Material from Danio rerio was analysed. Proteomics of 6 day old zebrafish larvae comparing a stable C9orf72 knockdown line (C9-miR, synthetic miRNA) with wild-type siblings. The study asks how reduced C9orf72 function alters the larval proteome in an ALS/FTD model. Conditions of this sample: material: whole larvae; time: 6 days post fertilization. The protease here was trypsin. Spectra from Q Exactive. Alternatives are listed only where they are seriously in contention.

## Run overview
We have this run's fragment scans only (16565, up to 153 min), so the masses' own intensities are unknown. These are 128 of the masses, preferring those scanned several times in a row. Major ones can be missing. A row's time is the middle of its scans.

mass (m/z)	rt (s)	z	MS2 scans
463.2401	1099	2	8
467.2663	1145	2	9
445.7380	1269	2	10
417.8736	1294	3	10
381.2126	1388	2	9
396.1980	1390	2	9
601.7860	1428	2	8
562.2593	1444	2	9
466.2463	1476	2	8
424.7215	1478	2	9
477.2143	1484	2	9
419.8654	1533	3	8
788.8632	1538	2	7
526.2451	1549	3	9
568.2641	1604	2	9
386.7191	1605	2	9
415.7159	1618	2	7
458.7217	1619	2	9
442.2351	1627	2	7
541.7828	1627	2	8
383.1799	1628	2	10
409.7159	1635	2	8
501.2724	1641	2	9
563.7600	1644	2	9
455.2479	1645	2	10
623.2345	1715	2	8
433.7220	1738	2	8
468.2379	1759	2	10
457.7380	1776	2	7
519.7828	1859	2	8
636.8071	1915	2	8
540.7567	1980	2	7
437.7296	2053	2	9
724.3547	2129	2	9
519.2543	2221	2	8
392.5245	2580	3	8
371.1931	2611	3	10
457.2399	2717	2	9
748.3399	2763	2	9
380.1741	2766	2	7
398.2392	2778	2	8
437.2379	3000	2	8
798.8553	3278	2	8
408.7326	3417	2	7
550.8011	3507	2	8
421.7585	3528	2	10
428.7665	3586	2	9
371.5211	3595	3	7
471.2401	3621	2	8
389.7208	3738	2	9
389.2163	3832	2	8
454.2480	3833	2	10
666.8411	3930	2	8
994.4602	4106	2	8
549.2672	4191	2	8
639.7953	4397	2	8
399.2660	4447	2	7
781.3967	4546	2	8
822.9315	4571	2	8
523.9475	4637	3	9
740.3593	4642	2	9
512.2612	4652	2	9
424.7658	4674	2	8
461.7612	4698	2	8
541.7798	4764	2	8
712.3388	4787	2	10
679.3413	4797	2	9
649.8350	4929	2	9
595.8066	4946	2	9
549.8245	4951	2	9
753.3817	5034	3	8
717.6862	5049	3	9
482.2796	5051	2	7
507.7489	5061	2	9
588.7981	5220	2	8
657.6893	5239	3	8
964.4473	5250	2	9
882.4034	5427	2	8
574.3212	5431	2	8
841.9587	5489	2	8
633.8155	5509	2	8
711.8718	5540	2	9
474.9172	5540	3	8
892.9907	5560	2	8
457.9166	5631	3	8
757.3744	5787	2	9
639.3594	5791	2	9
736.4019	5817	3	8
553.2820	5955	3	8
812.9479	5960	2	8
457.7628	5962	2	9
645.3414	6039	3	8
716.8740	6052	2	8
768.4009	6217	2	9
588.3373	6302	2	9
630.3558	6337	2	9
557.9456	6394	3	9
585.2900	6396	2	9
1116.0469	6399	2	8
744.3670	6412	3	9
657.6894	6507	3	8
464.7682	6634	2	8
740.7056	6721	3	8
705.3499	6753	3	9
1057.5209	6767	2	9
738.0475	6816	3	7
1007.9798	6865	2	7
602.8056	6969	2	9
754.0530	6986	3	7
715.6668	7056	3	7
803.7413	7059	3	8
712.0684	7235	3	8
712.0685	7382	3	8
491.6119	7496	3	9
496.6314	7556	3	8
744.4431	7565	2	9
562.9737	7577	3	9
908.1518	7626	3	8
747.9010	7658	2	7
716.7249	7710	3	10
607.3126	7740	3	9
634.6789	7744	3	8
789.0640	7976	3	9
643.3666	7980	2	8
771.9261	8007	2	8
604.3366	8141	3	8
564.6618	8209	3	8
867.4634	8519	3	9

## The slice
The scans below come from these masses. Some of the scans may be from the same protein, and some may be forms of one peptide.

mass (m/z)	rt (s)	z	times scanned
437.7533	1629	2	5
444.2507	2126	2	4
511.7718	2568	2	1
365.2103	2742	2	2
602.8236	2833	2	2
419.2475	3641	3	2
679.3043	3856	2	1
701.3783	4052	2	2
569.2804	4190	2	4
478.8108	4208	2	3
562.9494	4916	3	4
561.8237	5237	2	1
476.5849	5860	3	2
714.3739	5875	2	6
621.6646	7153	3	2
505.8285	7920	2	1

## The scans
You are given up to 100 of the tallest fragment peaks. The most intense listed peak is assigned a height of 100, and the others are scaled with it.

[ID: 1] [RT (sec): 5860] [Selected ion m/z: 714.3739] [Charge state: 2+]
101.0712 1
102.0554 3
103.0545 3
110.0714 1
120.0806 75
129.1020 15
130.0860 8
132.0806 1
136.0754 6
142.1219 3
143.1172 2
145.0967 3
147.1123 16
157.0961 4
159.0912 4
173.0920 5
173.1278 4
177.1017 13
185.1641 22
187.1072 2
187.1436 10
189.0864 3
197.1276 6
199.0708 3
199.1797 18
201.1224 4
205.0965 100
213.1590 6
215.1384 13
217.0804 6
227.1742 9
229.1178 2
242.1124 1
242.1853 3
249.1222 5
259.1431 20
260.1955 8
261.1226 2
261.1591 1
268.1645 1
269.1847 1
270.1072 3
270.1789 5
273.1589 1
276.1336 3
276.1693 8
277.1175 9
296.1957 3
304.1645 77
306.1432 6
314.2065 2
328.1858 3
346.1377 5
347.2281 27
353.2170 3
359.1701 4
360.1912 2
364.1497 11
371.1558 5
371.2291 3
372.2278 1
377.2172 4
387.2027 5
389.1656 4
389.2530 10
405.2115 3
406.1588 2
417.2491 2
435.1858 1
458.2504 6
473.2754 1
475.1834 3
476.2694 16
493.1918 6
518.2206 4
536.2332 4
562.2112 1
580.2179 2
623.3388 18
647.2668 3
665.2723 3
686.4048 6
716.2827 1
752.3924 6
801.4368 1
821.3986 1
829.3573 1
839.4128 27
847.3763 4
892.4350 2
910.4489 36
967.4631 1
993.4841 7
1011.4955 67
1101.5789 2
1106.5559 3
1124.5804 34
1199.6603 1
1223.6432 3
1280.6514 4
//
Matches: {"FGVITASEFESLK": "very strong, 99%"}
Protein: Apolipoprotein Bb, tandem duplicate 1 isoform X1 (apobb.1, A0A8M2B7H0)
Assignments: imm(E) = 102.06 | imm(F) = 120.08 | y1-H2O = 129.10 | y1-NH3 = 130.09 | internal TA-CO = 145.10 | y1 = 147.11 | internal GV = 157.10 | internal TA = 173.09 | internal SL-CO = 173.13 | a2 = 177.10 | internal VI-CO = 185.16 | internal IT-CO = 187.14 | internal SE-CO = 189.09 | internal IT-H2O = 197.13 | internal SE-H2O = 199.07 | internal SL = 201.12 | b2 = 205.10 | internal VI = 213.16 | internal IT = 215.14 | internal SE = 217.08 | y2-H2O = 242.19 | internal EF-CO = 249.12 | y2 = 260.20 | internal GVI = 270.18 | a3 = 276.17 | internal EF = 277.12 | internal VIT-H2O = 296.20 | b3 = 304.16 | internal VIT = 314.21 | internal SEF-H2O = 346.14 | y3 = 347.23 | internal SEF = 364.15 | internal GVIT = 371.23 | internal TASE = 389.17 | a4 = 389.25 | internal EFE = 406.16 | b4 = 417.25 | internal ASEF = 435.19 | y4 = 476.27 | internal SEFE = 493.19 | y5 = 623.34 | y7-H2O = 821.40 | y7 = 839.41 | y8-H2O = 892.44 | y8 = 910.45 | y9-H2O = 993.48 | y9 = 1011.50 | y10 = 1124.58 | y11 = 1223.64

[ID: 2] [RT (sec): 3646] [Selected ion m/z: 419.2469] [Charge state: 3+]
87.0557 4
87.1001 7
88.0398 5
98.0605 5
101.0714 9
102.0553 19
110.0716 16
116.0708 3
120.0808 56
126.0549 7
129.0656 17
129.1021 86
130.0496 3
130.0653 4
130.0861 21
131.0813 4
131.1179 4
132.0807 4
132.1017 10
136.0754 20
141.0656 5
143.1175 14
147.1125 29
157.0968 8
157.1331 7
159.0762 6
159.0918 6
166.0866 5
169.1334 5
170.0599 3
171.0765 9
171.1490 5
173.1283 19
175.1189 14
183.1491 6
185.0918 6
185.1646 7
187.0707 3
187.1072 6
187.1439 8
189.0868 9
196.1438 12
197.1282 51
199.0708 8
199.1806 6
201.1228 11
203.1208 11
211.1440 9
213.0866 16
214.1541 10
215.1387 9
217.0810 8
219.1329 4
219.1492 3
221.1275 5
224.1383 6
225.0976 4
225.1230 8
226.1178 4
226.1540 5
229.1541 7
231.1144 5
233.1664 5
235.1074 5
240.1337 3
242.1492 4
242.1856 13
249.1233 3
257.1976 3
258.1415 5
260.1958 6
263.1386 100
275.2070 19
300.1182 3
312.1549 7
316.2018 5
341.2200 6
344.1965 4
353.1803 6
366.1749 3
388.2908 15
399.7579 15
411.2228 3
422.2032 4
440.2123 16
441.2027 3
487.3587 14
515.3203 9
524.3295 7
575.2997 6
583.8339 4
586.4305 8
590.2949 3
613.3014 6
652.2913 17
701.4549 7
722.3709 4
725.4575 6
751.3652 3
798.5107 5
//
Matches: {"QIESPDVVLKK": "very strong, 99%"}
Protein: Apolipoprotein Bb, tandem duplicate 1 isoform X1 (apobb.1, A0A8M2B7H0)
Assignments: imm(D) = 88.04 | a1 = 101.07 | imm(E) = 102.06 | y1-H2O = 129.10 | y1-NH3 = 130.09 | y1 = 147.11 | a2 = 214.15 | b2-H2O = 224.14 | b2-NH3 = 225.12 | b2 = 242.15 | y2-H2O = 257.20 | y2 = 275.21 | internal SPD = 300.12 | internal PDV = 312.15 | b3-H2O = 353.18 | y3 = 388.29 | y7²⁺ = 399.76 | internal PDVV = 411.22 | b4-H2O = 440.21 | y4 = 487.36 | y5 = 586.43 | b6-H2O = 652.29 | y6 = 701.45 | b7-H2O = 751.37 | y7 = 798.51

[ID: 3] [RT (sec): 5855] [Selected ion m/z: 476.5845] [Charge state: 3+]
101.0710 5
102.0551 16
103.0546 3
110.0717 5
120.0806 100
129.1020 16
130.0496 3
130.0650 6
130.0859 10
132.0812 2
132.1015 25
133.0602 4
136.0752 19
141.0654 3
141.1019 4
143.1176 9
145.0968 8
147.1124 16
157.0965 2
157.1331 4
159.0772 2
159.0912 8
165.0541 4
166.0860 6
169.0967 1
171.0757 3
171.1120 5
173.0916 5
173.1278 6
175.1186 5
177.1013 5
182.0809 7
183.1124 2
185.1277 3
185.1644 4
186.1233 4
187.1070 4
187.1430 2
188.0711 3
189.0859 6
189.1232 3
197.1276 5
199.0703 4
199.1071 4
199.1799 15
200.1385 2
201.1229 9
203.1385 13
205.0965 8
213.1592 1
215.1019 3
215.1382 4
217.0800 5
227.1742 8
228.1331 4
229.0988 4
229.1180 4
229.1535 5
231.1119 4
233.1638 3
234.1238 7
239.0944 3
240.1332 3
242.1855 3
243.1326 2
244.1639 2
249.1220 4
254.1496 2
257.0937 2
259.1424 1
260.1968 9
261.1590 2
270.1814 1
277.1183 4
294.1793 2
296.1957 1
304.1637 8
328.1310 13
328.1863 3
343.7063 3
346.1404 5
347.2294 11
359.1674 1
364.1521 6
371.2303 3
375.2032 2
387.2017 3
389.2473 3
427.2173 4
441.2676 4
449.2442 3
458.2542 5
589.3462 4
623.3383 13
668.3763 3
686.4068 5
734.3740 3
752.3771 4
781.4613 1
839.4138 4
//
The same neutral mass as scan 1, in a different charge state and at about the same time. Shared peaks include scan 1's b2, b3, y1, y2, y3, y5 and y7.
Matches: {"FGVITASEFESLK": "very strong, 99%"}
Protein: Apolipoprotein Bb, tandem duplicate 1 isoform X1 (apobb.1, A0A8M2B7H0)
Assignments: imm(E) = 102.06 | imm(F) = 120.08 | y1-H2O = 129.10 | y1-NH3 = 130.09 | y1 = 147.11 | a2 = 177.10 | b2 = 205.10 | y2-H2O = 242.19 | y2 = 260.20 | internal GVI = 270.18 | b3 = 304.16 | internal SEF-H2O = 346.14 | y3 = 347.23 | internal SEF = 364.15 | internal GVIT = 371.23 | y4-H2O = 458.25 | y5 = 623.34 | y6-H2O = 734.37 | y6 = 752.38 | y7 = 839.41

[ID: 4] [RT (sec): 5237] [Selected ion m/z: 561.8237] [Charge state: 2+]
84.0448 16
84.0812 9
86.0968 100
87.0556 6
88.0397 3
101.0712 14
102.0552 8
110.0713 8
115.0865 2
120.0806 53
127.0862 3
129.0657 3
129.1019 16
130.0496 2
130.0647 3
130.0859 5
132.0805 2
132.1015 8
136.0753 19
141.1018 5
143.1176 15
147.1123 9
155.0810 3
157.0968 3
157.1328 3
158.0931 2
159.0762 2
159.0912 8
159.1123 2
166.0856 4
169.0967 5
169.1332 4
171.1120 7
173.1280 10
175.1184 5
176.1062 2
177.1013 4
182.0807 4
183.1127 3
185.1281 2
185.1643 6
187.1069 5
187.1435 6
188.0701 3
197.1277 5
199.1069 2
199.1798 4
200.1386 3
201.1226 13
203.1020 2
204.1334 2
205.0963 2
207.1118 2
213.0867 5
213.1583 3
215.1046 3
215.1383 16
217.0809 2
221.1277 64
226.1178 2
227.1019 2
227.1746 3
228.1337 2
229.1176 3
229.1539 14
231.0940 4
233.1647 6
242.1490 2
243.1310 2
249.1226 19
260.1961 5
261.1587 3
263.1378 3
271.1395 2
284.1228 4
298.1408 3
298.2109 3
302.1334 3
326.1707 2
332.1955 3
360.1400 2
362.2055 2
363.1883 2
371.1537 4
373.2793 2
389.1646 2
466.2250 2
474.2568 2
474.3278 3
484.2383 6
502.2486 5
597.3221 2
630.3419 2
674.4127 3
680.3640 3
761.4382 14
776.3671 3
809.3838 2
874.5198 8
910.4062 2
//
Matches: {"TFISAETLIK": "very strong, 99%"}
Protein: Apolipoprotein Bb, tandem duplicate 1 isoform X1 (apobb.1, A0A8M2B7H0)
Assignments: imm(E-H2O) = 84.04 | imm(K-NH3) = 84.08 | imm(L/I) = 86.10 | imm(E) = 102.06 | imm(F) = 120.08 | y1-H2O = 129.10 | y1-NH3 = 130.09 | y1 = 147.11 | internal SA = 159.08 | internal IS-CO = 173.13 | internal IS-H2O = 183.11 | internal TL-CO = 187.14 | internal TL-H2O = 197.13 | internal LI-CO = 199.18 | internal IS = 201.12 | internal TL = 215.14 | a2 = 221.13 | internal LI = 227.17 | internal FI-CO = 233.16 | b2 = 249.12 | y2 = 260.20 | internal FI = 261.16 | internal AET-H2O = 284.12 | internal AET = 302.13 | b3 = 362.21 | y3 = 373.28 | internal SAET = 389.16 | y4 = 474.33 | y6 = 674.41 | y7 = 761.44 | y8 = 874.52

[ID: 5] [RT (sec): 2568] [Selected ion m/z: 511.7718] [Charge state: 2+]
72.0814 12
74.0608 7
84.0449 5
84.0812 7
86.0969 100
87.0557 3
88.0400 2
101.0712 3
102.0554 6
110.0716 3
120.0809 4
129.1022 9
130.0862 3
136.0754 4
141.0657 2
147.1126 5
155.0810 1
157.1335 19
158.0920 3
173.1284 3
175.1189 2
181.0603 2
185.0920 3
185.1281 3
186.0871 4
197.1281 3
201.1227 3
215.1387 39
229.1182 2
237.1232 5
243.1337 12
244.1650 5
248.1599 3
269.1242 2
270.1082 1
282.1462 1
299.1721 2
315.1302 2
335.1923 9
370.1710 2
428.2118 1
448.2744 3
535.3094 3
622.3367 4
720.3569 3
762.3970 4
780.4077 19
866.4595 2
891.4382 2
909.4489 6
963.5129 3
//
Matches: {"LEGTSSLSTK": "very strong, 99%"}
Protein: Apolipoprotein Bb, tandem duplicate 1 isoform X1 (apobb.1, A0A8M2B7H0)
Assignments: imm(T) = 74.06 | imm(E-H2O) = 84.04 | imm(K-NH3) = 84.08 | imm(L/I) = 86.10 | imm(E) = 102.06 | y1-H2O = 129.10 | y1-NH3 = 130.09 | y1 = 147.11 | internal SL-CO = 173.13 | internal SL = 201.12 | a2 = 215.14 | b2 = 243.13 | y2 = 248.16 | b3-H2O = 282.15 | y3 = 335.19 | y4 = 448.27 | y5 = 535.31 | y6 = 622.34 | y8-H2O = 762.40 | y8 = 780.41 | y9-H2O = 891.44 | y9 = 909.45

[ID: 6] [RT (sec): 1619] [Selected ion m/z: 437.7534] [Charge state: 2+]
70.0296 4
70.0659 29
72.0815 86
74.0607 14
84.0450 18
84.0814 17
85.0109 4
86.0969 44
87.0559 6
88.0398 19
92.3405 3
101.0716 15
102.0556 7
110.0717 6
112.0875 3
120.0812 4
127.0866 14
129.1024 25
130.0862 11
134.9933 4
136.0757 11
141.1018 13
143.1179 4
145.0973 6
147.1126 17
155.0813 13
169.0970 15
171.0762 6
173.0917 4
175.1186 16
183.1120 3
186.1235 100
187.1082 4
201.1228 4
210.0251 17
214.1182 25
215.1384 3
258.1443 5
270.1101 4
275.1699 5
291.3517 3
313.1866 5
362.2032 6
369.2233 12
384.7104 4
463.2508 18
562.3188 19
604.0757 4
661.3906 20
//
Matches: {"NVVVTSQK": "very strong, 99%"}
Protein: Apolipoprotein Bb, tandem duplicate 1 isoform X1 (apobb.1, A0A8M2B7H0)
Assignments: imm(V) = 72.08 | imm(T) = 74.06 | imm(Q-NH3) = 84.05 | imm(K-NH3) = 84.08 | a1 = 87.06 | imm(Q) = 101.07 | y1-H2O = 129.10 | y1-NH3 = 130.09 | y1 = 147.11 | internal VT-H2O = 183.11 | a2 = 186.12 | internal VT = 201.12 | b2 = 214.12 | y2-NH3 = 258.14 | y2 = 275.17 | b3 = 313.19 | y3 = 362.20 | y4 = 463.25 | y5 = 562.32 | y6 = 661.39

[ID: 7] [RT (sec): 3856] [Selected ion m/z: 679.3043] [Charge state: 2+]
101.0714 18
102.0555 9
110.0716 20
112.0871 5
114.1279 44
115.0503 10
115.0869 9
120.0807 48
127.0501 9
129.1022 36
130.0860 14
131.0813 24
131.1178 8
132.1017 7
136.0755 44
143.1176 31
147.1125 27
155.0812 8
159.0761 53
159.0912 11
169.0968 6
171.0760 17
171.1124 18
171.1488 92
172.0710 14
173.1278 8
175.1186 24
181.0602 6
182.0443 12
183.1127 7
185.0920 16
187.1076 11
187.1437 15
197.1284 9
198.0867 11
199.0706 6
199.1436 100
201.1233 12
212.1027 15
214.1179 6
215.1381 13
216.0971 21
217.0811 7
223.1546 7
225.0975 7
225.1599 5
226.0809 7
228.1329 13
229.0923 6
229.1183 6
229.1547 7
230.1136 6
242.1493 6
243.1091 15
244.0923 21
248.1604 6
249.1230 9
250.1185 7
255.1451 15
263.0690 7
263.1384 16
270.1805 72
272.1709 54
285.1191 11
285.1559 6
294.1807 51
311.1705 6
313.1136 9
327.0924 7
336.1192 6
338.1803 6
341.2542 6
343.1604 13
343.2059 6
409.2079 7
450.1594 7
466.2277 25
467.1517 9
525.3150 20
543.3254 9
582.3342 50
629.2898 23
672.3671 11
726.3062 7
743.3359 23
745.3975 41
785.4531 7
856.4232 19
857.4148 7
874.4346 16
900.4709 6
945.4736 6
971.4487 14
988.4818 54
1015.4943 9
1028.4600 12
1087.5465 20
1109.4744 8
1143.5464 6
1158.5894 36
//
Matches: {"TGGNGDLNYGDFK": "very strong, 99%"}
Protein: Apolipoprotein Bb, tandem duplicate 1 isoform X1 (apobb.1, A0A8M2B7H0)
Assignments: imm(F) = 120.08 | y1-H2O = 129.10 | y1-NH3 = 130.09 | a2 = 131.08 | imm(Y) = 136.08 | y1 = 147.11 | b2 = 159.08 | b3-H2O = 198.09 | b3 = 216.10 | internal GGN = 229.09 | y2 = 294.18 | b4-NH3 = 313.11 | internal YGD = 336.12 | internal DLN = 343.16 | y3 = 409.21 | internal NYGD = 450.16 | y4 = 466.23 | y5 = 629.29 | y6-NH3 = 726.31 | y6 = 743.34 | y7 = 856.42 | y8 = 971.45 | y9 = 1028.46
Likely interfering peptide: VVAVNEYGPGVPR (2+, m/z 678.87): y1 = 175.12 | b2 = 199.14 | b3 = 270.18 | y2 = 272.17 | y5 = 525.32 | y6 = 582.33 | y7 = 745.40 | y8 = 874.43 | y9 = 988.48 | y10 = 1087.55 | y11 = 1158.59

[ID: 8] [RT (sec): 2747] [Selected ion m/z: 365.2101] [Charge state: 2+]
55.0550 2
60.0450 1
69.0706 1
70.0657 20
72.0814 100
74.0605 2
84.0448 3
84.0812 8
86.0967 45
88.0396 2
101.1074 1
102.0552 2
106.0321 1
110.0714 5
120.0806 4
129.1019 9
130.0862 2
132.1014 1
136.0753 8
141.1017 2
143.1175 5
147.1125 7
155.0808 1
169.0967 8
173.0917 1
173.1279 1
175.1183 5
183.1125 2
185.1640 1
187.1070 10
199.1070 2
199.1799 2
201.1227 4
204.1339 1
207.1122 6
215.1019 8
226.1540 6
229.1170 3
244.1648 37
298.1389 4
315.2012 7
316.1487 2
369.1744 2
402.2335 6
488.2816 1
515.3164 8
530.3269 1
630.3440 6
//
Matches: {"VDLSAPK": "strong, 85%", "VDISAPK": "very weak, 10%"}
The sequence fits with Ile and with Leu.
Protein: Apolipoprotein Bb, tandem duplicate 1 isoform X1 (apobb.1, A0A8M2B7H0)
Assignments (top candidate): imm(S) = 60.05 | imm(P) = 70.07 | imm(V) = 72.08 | imm(K-NH3) = 84.08 | imm(L/I) = 86.10 | imm(D) = 88.04 | imm(K) = 101.11 | y1-H2O = 129.10 | y1-NH3 = 130.09 | internal AP-CO = 141.10 | y1 = 147.11 | internal AP = 169.10 | internal LS-CO = 173.13 | internal LS-H2O = 183.11 | a2 = 187.11 | internal LS = 201.12 | b2 = 215.10 | y2-H2O = 226.15 | internal DL = 229.12 | y2 = 244.16 | internal DLS-H2O = 298.14 | y3 = 315.20 | internal DLS = 316.15 | y4 = 402.23 | y5 = 515.32 | y6 = 630.34

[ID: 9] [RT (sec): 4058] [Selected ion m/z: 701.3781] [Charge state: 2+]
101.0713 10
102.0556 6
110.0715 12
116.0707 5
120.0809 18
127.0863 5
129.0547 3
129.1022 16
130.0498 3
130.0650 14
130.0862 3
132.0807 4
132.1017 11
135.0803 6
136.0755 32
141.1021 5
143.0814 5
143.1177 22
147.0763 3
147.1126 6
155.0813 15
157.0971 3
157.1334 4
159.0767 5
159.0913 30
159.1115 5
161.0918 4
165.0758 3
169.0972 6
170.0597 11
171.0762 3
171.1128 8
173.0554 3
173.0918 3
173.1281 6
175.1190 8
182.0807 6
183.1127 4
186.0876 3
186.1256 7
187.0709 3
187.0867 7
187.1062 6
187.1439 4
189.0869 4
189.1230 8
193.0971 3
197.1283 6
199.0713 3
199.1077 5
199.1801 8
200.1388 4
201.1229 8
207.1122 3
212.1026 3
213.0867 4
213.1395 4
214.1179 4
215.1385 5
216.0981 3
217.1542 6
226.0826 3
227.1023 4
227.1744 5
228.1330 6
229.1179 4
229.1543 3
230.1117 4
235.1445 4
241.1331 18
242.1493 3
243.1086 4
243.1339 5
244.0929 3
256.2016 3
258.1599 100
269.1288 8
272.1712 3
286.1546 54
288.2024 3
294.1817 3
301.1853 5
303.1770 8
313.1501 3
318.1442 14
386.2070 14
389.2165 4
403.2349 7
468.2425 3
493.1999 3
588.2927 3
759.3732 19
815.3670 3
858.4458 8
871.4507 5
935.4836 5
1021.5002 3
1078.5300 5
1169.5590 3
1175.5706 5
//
Matches: {"ILPGYVGGVQDGAR": "very strong, 99%"}
Protein: 7-dehydrocholesterol reductase (dhcr7, Q7SXF1)
Assignments: imm(Q) = 101.07 | imm(Y) = 136.08 | y1 = 175.12 | a2 = 199.18 | internal VGG = 214.12 | b2 = 227.17 | internal DGA = 244.09 | y3-NH3 = 286.15 | y3 = 303.18 | internal PGY = 318.14 | y12²⁺ = 588.29 | y8 = 759.37 | y9 = 858.45 | y10 = 1021.50 | y11 = 1078.53 | y12 = 1175.57

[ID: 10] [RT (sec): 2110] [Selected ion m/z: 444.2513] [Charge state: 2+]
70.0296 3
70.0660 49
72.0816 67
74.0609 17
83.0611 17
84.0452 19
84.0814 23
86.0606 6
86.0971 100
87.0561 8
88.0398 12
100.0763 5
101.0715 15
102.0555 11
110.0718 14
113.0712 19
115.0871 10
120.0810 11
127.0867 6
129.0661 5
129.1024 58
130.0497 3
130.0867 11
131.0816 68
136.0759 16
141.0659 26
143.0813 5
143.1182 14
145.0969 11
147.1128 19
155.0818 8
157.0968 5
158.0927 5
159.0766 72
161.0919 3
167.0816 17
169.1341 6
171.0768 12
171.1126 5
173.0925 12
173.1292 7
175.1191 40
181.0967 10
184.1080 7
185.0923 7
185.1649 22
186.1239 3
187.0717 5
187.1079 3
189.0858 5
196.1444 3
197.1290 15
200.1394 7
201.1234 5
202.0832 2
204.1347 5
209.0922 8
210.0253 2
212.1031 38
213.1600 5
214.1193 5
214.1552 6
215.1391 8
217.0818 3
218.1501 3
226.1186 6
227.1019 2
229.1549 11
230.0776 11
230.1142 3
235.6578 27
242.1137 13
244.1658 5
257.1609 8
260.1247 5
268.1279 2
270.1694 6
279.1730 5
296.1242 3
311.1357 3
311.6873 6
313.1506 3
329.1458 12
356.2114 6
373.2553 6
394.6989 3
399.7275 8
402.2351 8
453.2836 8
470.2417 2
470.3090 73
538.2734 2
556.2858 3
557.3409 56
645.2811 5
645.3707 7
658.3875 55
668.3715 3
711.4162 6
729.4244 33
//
Matches: {"ASATSPVVR": "very strong, 99%"}
Protein: Apolipoprotein Bb, tandem duplicate 1 isoform X1 (apobb.1, A0A8M2B7H0)
Assignments: imm(P) = 70.07 | imm(V) = 72.08 | imm(T) = 74.06 | a2 = 131.08 | b2-H2O = 141.07 | internal AT-CO = 145.10 | internal AT-H2O = 155.08 | internal SP-CO = 157.10 | y1-NH3 = 158.09 | b2 = 159.08 | internal TS-CO = 161.09 | internal SP-H2O = 167.08 | internal PV-CO = 169.13 | internal TS-H2O = 171.08 | internal AT = 173.09 | y1 = 175.12 | internal SP = 185.09 | internal TS = 189.09 | internal PV = 197.13 | b3-H2O = 212.10 | b3 = 230.11 | y4²⁺ = 235.66 | internal SAT-H2O = 242.11 | y2-NH3 = 257.16 | internal SAT = 260.12 | y5-H2O²⁺ = 270.17 | y5²⁺ = 279.17 | b4-H2O = 313.15 | y7-H2O²⁺ = 356.21 | y3 = 373.26 | y8-H2O²⁺ = 399.73 | y4-NH3 = 453.28 | y4 = 470.31 | y5 = 557.34 | y6 = 658.39 | y7-H2O = 711.42 | y7 = 729.42

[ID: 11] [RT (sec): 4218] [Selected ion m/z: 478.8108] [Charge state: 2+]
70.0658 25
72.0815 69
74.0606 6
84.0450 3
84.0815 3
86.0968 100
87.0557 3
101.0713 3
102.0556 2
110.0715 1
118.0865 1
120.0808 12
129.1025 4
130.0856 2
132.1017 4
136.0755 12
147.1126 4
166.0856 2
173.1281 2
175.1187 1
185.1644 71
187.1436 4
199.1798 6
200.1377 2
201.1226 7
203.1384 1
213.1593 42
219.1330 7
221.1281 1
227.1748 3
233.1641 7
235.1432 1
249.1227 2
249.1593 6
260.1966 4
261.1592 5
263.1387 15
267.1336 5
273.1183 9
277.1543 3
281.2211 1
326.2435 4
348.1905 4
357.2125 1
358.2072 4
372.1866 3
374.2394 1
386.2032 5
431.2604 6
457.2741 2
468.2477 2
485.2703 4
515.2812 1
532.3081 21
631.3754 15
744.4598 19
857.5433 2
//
Matches: {"VLLVTGNIK": "very strong, 99%"}
Protein: Apolipoprotein Bb, tandem duplicate 1 isoform X1 (apobb.1, A0A8M2B7H0)
Assignments: imm(V) = 72.08 | imm(T) = 74.06 | imm(K-NH3) = 84.08 | imm(L/I) = 86.10 | imm(N) = 87.06 | y1-H2O = 129.10 | y1-NH3 = 130.09 | y1 = 147.11 | internal VT-CO = 173.13 | a2 = 185.16 | internal LL-CO = 199.18 | internal VT = 201.12 | b2 = 213.16 | internal LL = 227.17 | y2 = 260.20 | internal TGN = 273.12 | b3 = 326.24 | y3-NH3 = 357.21 | internal VTGN = 372.19 | y3 = 374.24 | internal TGNI = 386.20 | y4 = 431.26 | y5-NH3 = 515.28 | y5 = 532.31 | y6 = 631.38 | y7 = 744.46 | y8 = 857.54

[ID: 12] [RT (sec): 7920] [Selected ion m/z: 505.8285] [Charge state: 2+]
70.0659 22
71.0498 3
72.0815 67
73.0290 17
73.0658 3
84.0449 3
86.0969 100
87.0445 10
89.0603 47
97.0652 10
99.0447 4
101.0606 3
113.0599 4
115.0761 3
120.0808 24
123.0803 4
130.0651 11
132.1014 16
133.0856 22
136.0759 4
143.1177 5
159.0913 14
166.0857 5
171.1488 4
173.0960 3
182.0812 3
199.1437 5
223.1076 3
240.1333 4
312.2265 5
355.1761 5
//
Matches: no reliable match

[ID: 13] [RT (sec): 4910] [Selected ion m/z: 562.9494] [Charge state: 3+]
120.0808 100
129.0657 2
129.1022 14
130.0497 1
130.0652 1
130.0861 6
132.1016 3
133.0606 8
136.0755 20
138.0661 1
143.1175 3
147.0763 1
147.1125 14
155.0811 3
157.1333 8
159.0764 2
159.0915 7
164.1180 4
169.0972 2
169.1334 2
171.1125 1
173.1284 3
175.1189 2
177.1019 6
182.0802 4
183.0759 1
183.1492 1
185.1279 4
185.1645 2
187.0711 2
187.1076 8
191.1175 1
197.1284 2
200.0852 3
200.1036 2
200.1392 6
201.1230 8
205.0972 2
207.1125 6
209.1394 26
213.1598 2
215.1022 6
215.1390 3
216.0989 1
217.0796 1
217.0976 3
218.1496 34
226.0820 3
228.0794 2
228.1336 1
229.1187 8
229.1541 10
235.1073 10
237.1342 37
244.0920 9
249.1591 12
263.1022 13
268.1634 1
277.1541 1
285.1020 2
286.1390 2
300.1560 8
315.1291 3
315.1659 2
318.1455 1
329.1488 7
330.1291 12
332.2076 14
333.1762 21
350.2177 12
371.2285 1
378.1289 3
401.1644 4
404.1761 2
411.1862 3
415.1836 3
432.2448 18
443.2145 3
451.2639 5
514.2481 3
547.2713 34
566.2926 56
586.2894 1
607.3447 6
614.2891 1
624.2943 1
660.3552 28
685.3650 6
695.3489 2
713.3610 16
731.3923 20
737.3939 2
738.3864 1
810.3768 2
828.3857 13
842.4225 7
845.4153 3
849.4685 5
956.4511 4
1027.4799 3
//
Matches: {"HVLTDFDQAIDVDAK": "very strong, 99%"}
Protein: Apolipoprotein Bb, tandem duplicate 1 isoform X1 (apobb.1, A0A8M2B7H0)
Assignments: imm(F) = 120.08 | y1-H2O = 129.10 | y1-NH3 = 130.09 | y1 = 147.11 | internal AI-CO = 157.13 | internal DA-CO = 159.08 | internal AI = 185.13 | internal VL-CO = 185.16 | internal DA = 187.07 | internal DV-CO = 187.11 | internal LT-H2O = 197.13 | internal QA = 200.10 | y2-H2O = 200.14 | y2-NH3 = 201.12 | a2 = 209.14 | internal VL = 213.16 | internal DV = 215.10 | internal LT = 215.14 | internal DQ-CO = 216.10 | internal TD = 217.08 | y2 = 218.15 | internal ID = 229.12 | internal DF-CO = 235.11 | b2 = 237.13 | internal DQ = 244.09 | internal DF = 263.10 | internal VDA = 286.14 | internal AID = 300.16 | internal DQA = 315.13 | y3-H2O = 315.17 | internal DVD = 330.13 | b3-H2O = 332.21 | y3 = 333.18 | b3 = 350.22 | internal DFD = 378.13 | internal DVDA = 401.16 | y4 = 432.24 | internal IDVD = 443.21 | b4 = 451.26 | b9²⁺ = 514.25 | y5 = 547.27 | b5 = 566.29 | y6 = 660.36 | a6 = 685.37 | b6-H2O = 695.35 | b6 = 713.36 | y7 = 731.39 | b7-H2O = 810.38 | b7 = 828.39 | y8-NH3 = 842.42 | b8 = 956.45 | b9 = 1027.48

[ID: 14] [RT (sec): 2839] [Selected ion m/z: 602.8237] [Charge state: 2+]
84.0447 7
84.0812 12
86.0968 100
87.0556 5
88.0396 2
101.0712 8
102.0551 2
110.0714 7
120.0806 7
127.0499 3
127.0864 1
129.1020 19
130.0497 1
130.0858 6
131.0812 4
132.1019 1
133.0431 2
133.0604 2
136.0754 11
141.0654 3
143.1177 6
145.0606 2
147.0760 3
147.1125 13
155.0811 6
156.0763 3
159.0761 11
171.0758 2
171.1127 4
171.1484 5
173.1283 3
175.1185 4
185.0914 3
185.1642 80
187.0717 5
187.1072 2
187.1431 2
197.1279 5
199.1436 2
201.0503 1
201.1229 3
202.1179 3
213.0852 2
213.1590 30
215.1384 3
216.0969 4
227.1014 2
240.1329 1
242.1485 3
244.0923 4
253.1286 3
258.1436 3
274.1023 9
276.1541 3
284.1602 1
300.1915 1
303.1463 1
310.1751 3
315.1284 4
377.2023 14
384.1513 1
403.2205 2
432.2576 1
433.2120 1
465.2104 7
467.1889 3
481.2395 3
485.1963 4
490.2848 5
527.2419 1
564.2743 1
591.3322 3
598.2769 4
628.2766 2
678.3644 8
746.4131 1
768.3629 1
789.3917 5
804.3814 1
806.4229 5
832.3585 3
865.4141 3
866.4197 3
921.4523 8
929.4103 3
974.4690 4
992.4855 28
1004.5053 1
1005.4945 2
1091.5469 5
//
Matches: {"IVADQSTITEK": "very strong, 99%"}
Protein: Uncharacterized protein tnxba isoform X1 (tnxba, A0AC58HJB9)
Assignments: imm(E-H2O) = 84.04 | imm(K-NH3) = 84.08 | imm(L/I) = 86.10 | imm(D) = 88.04 | imm(Q) = 101.07 | imm(E) = 102.06 | y1-H2O = 129.10 | y1-NH3 = 130.09 | internal VA-CO = 143.12 | y1 = 147.11 | internal VA = 171.11 | a2 = 185.16 | internal AD = 187.07 | internal TI-CO = 187.14 | internal TI-H2O = 197.13 | b2 = 213.16 | internal TI = 215.14 | internal QS = 216.10 | internal DQ = 244.09 | y2-H2O = 258.14 | y2 = 276.15 | internal ADQ = 315.13 | y3 = 377.20 | internal STIT = 403.22 | y4 = 490.28 | y5 = 591.33 | y6 = 678.36 | y7-NH3 = 789.39 | y7 = 806.42 | y8 = 921.45 | y9-H2O = 974.47 | y9 = 992.49 | y10 = 1091.55
Likely interfering peptide: TGDPGFM[Oxidation]GNYK (2+, m/z 601.76): b2 = 159.08 | b3 = 274.10 | y2 = 310.18 | y4 = 481.24 | y5 = 628.28 | y7 = 832.36 | y8 = 929.41

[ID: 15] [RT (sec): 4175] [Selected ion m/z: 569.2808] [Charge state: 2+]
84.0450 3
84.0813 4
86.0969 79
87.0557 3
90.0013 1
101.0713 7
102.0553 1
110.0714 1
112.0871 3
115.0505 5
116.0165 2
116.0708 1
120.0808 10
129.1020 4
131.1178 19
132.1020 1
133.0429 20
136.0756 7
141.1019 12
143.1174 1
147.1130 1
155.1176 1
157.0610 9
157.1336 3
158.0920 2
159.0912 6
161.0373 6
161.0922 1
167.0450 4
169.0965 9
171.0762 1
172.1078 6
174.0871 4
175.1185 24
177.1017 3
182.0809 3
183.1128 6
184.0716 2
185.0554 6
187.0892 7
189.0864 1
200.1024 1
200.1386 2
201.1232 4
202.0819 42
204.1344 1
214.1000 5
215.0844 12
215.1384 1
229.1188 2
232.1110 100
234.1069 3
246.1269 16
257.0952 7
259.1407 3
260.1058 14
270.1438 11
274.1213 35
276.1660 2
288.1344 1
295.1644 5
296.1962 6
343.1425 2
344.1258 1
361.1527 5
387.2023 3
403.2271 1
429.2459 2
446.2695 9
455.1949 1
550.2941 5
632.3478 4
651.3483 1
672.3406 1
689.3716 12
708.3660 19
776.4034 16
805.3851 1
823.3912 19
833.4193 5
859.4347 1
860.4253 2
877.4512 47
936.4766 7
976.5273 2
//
Matches: {"SNIDGTFLDR": "very strong, 99%"}
Protein: Apolipoprotein Bb, tandem duplicate 1 isoform X1 (apobb.1, A0A8M2B7H0)
Assignments: imm(L/I) = 86.10 | imm(N) = 87.06 | imm(R-NH3) = 112.09 | imm(F) = 120.08 | y1-NH3 = 158.09 | a2 = 174.09 | y1 = 175.12 | b2-H2O = 184.07 | b2-NH3 = 185.06 | b2 = 202.08 | y3 = 403.23 | y4 = 550.29 | y5 = 651.35 | y6 = 708.37 | y7-H2O = 805.39 | y7 = 823.39 | y8 = 936.48
Likely interfering peptide: C[Carbamidomethyl]VTSGWGLTR (2+, m/z 568.78): b2 = 260.11 | y2 = 276.17 | b3 = 361.15 | y4 = 446.27 | y5 = 632.35 | y6 = 689.37 | y7 = 776.40 | y8 = 877.45

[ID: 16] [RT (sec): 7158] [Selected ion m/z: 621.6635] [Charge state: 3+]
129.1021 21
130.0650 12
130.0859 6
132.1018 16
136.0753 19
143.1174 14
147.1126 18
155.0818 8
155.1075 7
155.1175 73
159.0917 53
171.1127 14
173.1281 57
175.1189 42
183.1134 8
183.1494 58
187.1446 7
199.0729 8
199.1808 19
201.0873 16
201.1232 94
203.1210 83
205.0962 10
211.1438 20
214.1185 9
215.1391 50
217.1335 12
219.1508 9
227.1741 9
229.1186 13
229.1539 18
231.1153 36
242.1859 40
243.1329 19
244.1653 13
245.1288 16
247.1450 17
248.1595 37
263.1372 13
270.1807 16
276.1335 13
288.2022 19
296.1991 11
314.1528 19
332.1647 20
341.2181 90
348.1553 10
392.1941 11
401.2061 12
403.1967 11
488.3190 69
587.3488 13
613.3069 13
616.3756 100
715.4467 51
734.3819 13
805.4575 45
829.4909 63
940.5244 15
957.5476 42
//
Matches: {"VMTVAEFQQNVQSILR": "very strong, 99%"}
Protein: Apolipoprotein Bb, tandem duplicate 1 isoform X1 (apobb.1, A0A8M2B7H0)
Assignments: y1 = 175.12 | a2 = 203.12 | b2 = 231.12 | y2 = 288.20 | b3-H2O = 314.15 | b3 = 332.16 | internal AEF = 348.16 | internal TVAE = 401.21 | y4 = 488.32 | b6-H2O = 613.31 | y5 = 616.38 | y6 = 715.45 | y7 = 829.49 | y8-NH3 = 940.52 | y8 = 957.55

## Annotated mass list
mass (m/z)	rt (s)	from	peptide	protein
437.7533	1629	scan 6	NVVVTSQK	apobb.1
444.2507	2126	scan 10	ASATSPVVR	apobb.1
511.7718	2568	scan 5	LEGTSSLSTK	apobb.1
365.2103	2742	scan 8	VDLSAPK	apobb.1
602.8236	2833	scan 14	IVADQSTITEK	tnxba
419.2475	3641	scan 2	QIESPDVVLKK	apobb.1
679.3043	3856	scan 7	TGGNGDLNYGDFK	apobb.1
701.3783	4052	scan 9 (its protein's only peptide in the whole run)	ILPGYVGGVQDGAR	dhcr7 (rests on one peptide)
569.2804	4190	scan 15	SNIDGTFLDR	apobb.1
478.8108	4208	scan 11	VLLVTGNIK	apobb.1
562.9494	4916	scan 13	HVLTDFDQAIDVDAK	apobb.1
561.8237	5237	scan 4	TFISAETLIK	apobb.1
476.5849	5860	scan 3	FGVITASEFESLK	apobb.1
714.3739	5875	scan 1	FGVITASEFESLK	apobb.1
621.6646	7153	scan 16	VMTVAEFQQNVQSILR	apobb.1
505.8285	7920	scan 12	unknown	-

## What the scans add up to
- Scans 1, 2, 3, 4, 5, 6, 7, 8, 10, 11, 13, 15 and 16: 12 peptides of Apolipoprotein Bb, tandem duplicate 1 isoform X1 (apobb.1, A0A8M2B7H0). These scans cover residues 2972-2986, 3023-3035, 3038-3047, 3147-3166, 3192-3204, 3284-3290, 3325-3333, 3459-3467, 3533-3540, 3614-3629 and 3641-3651 of its 3739 residues.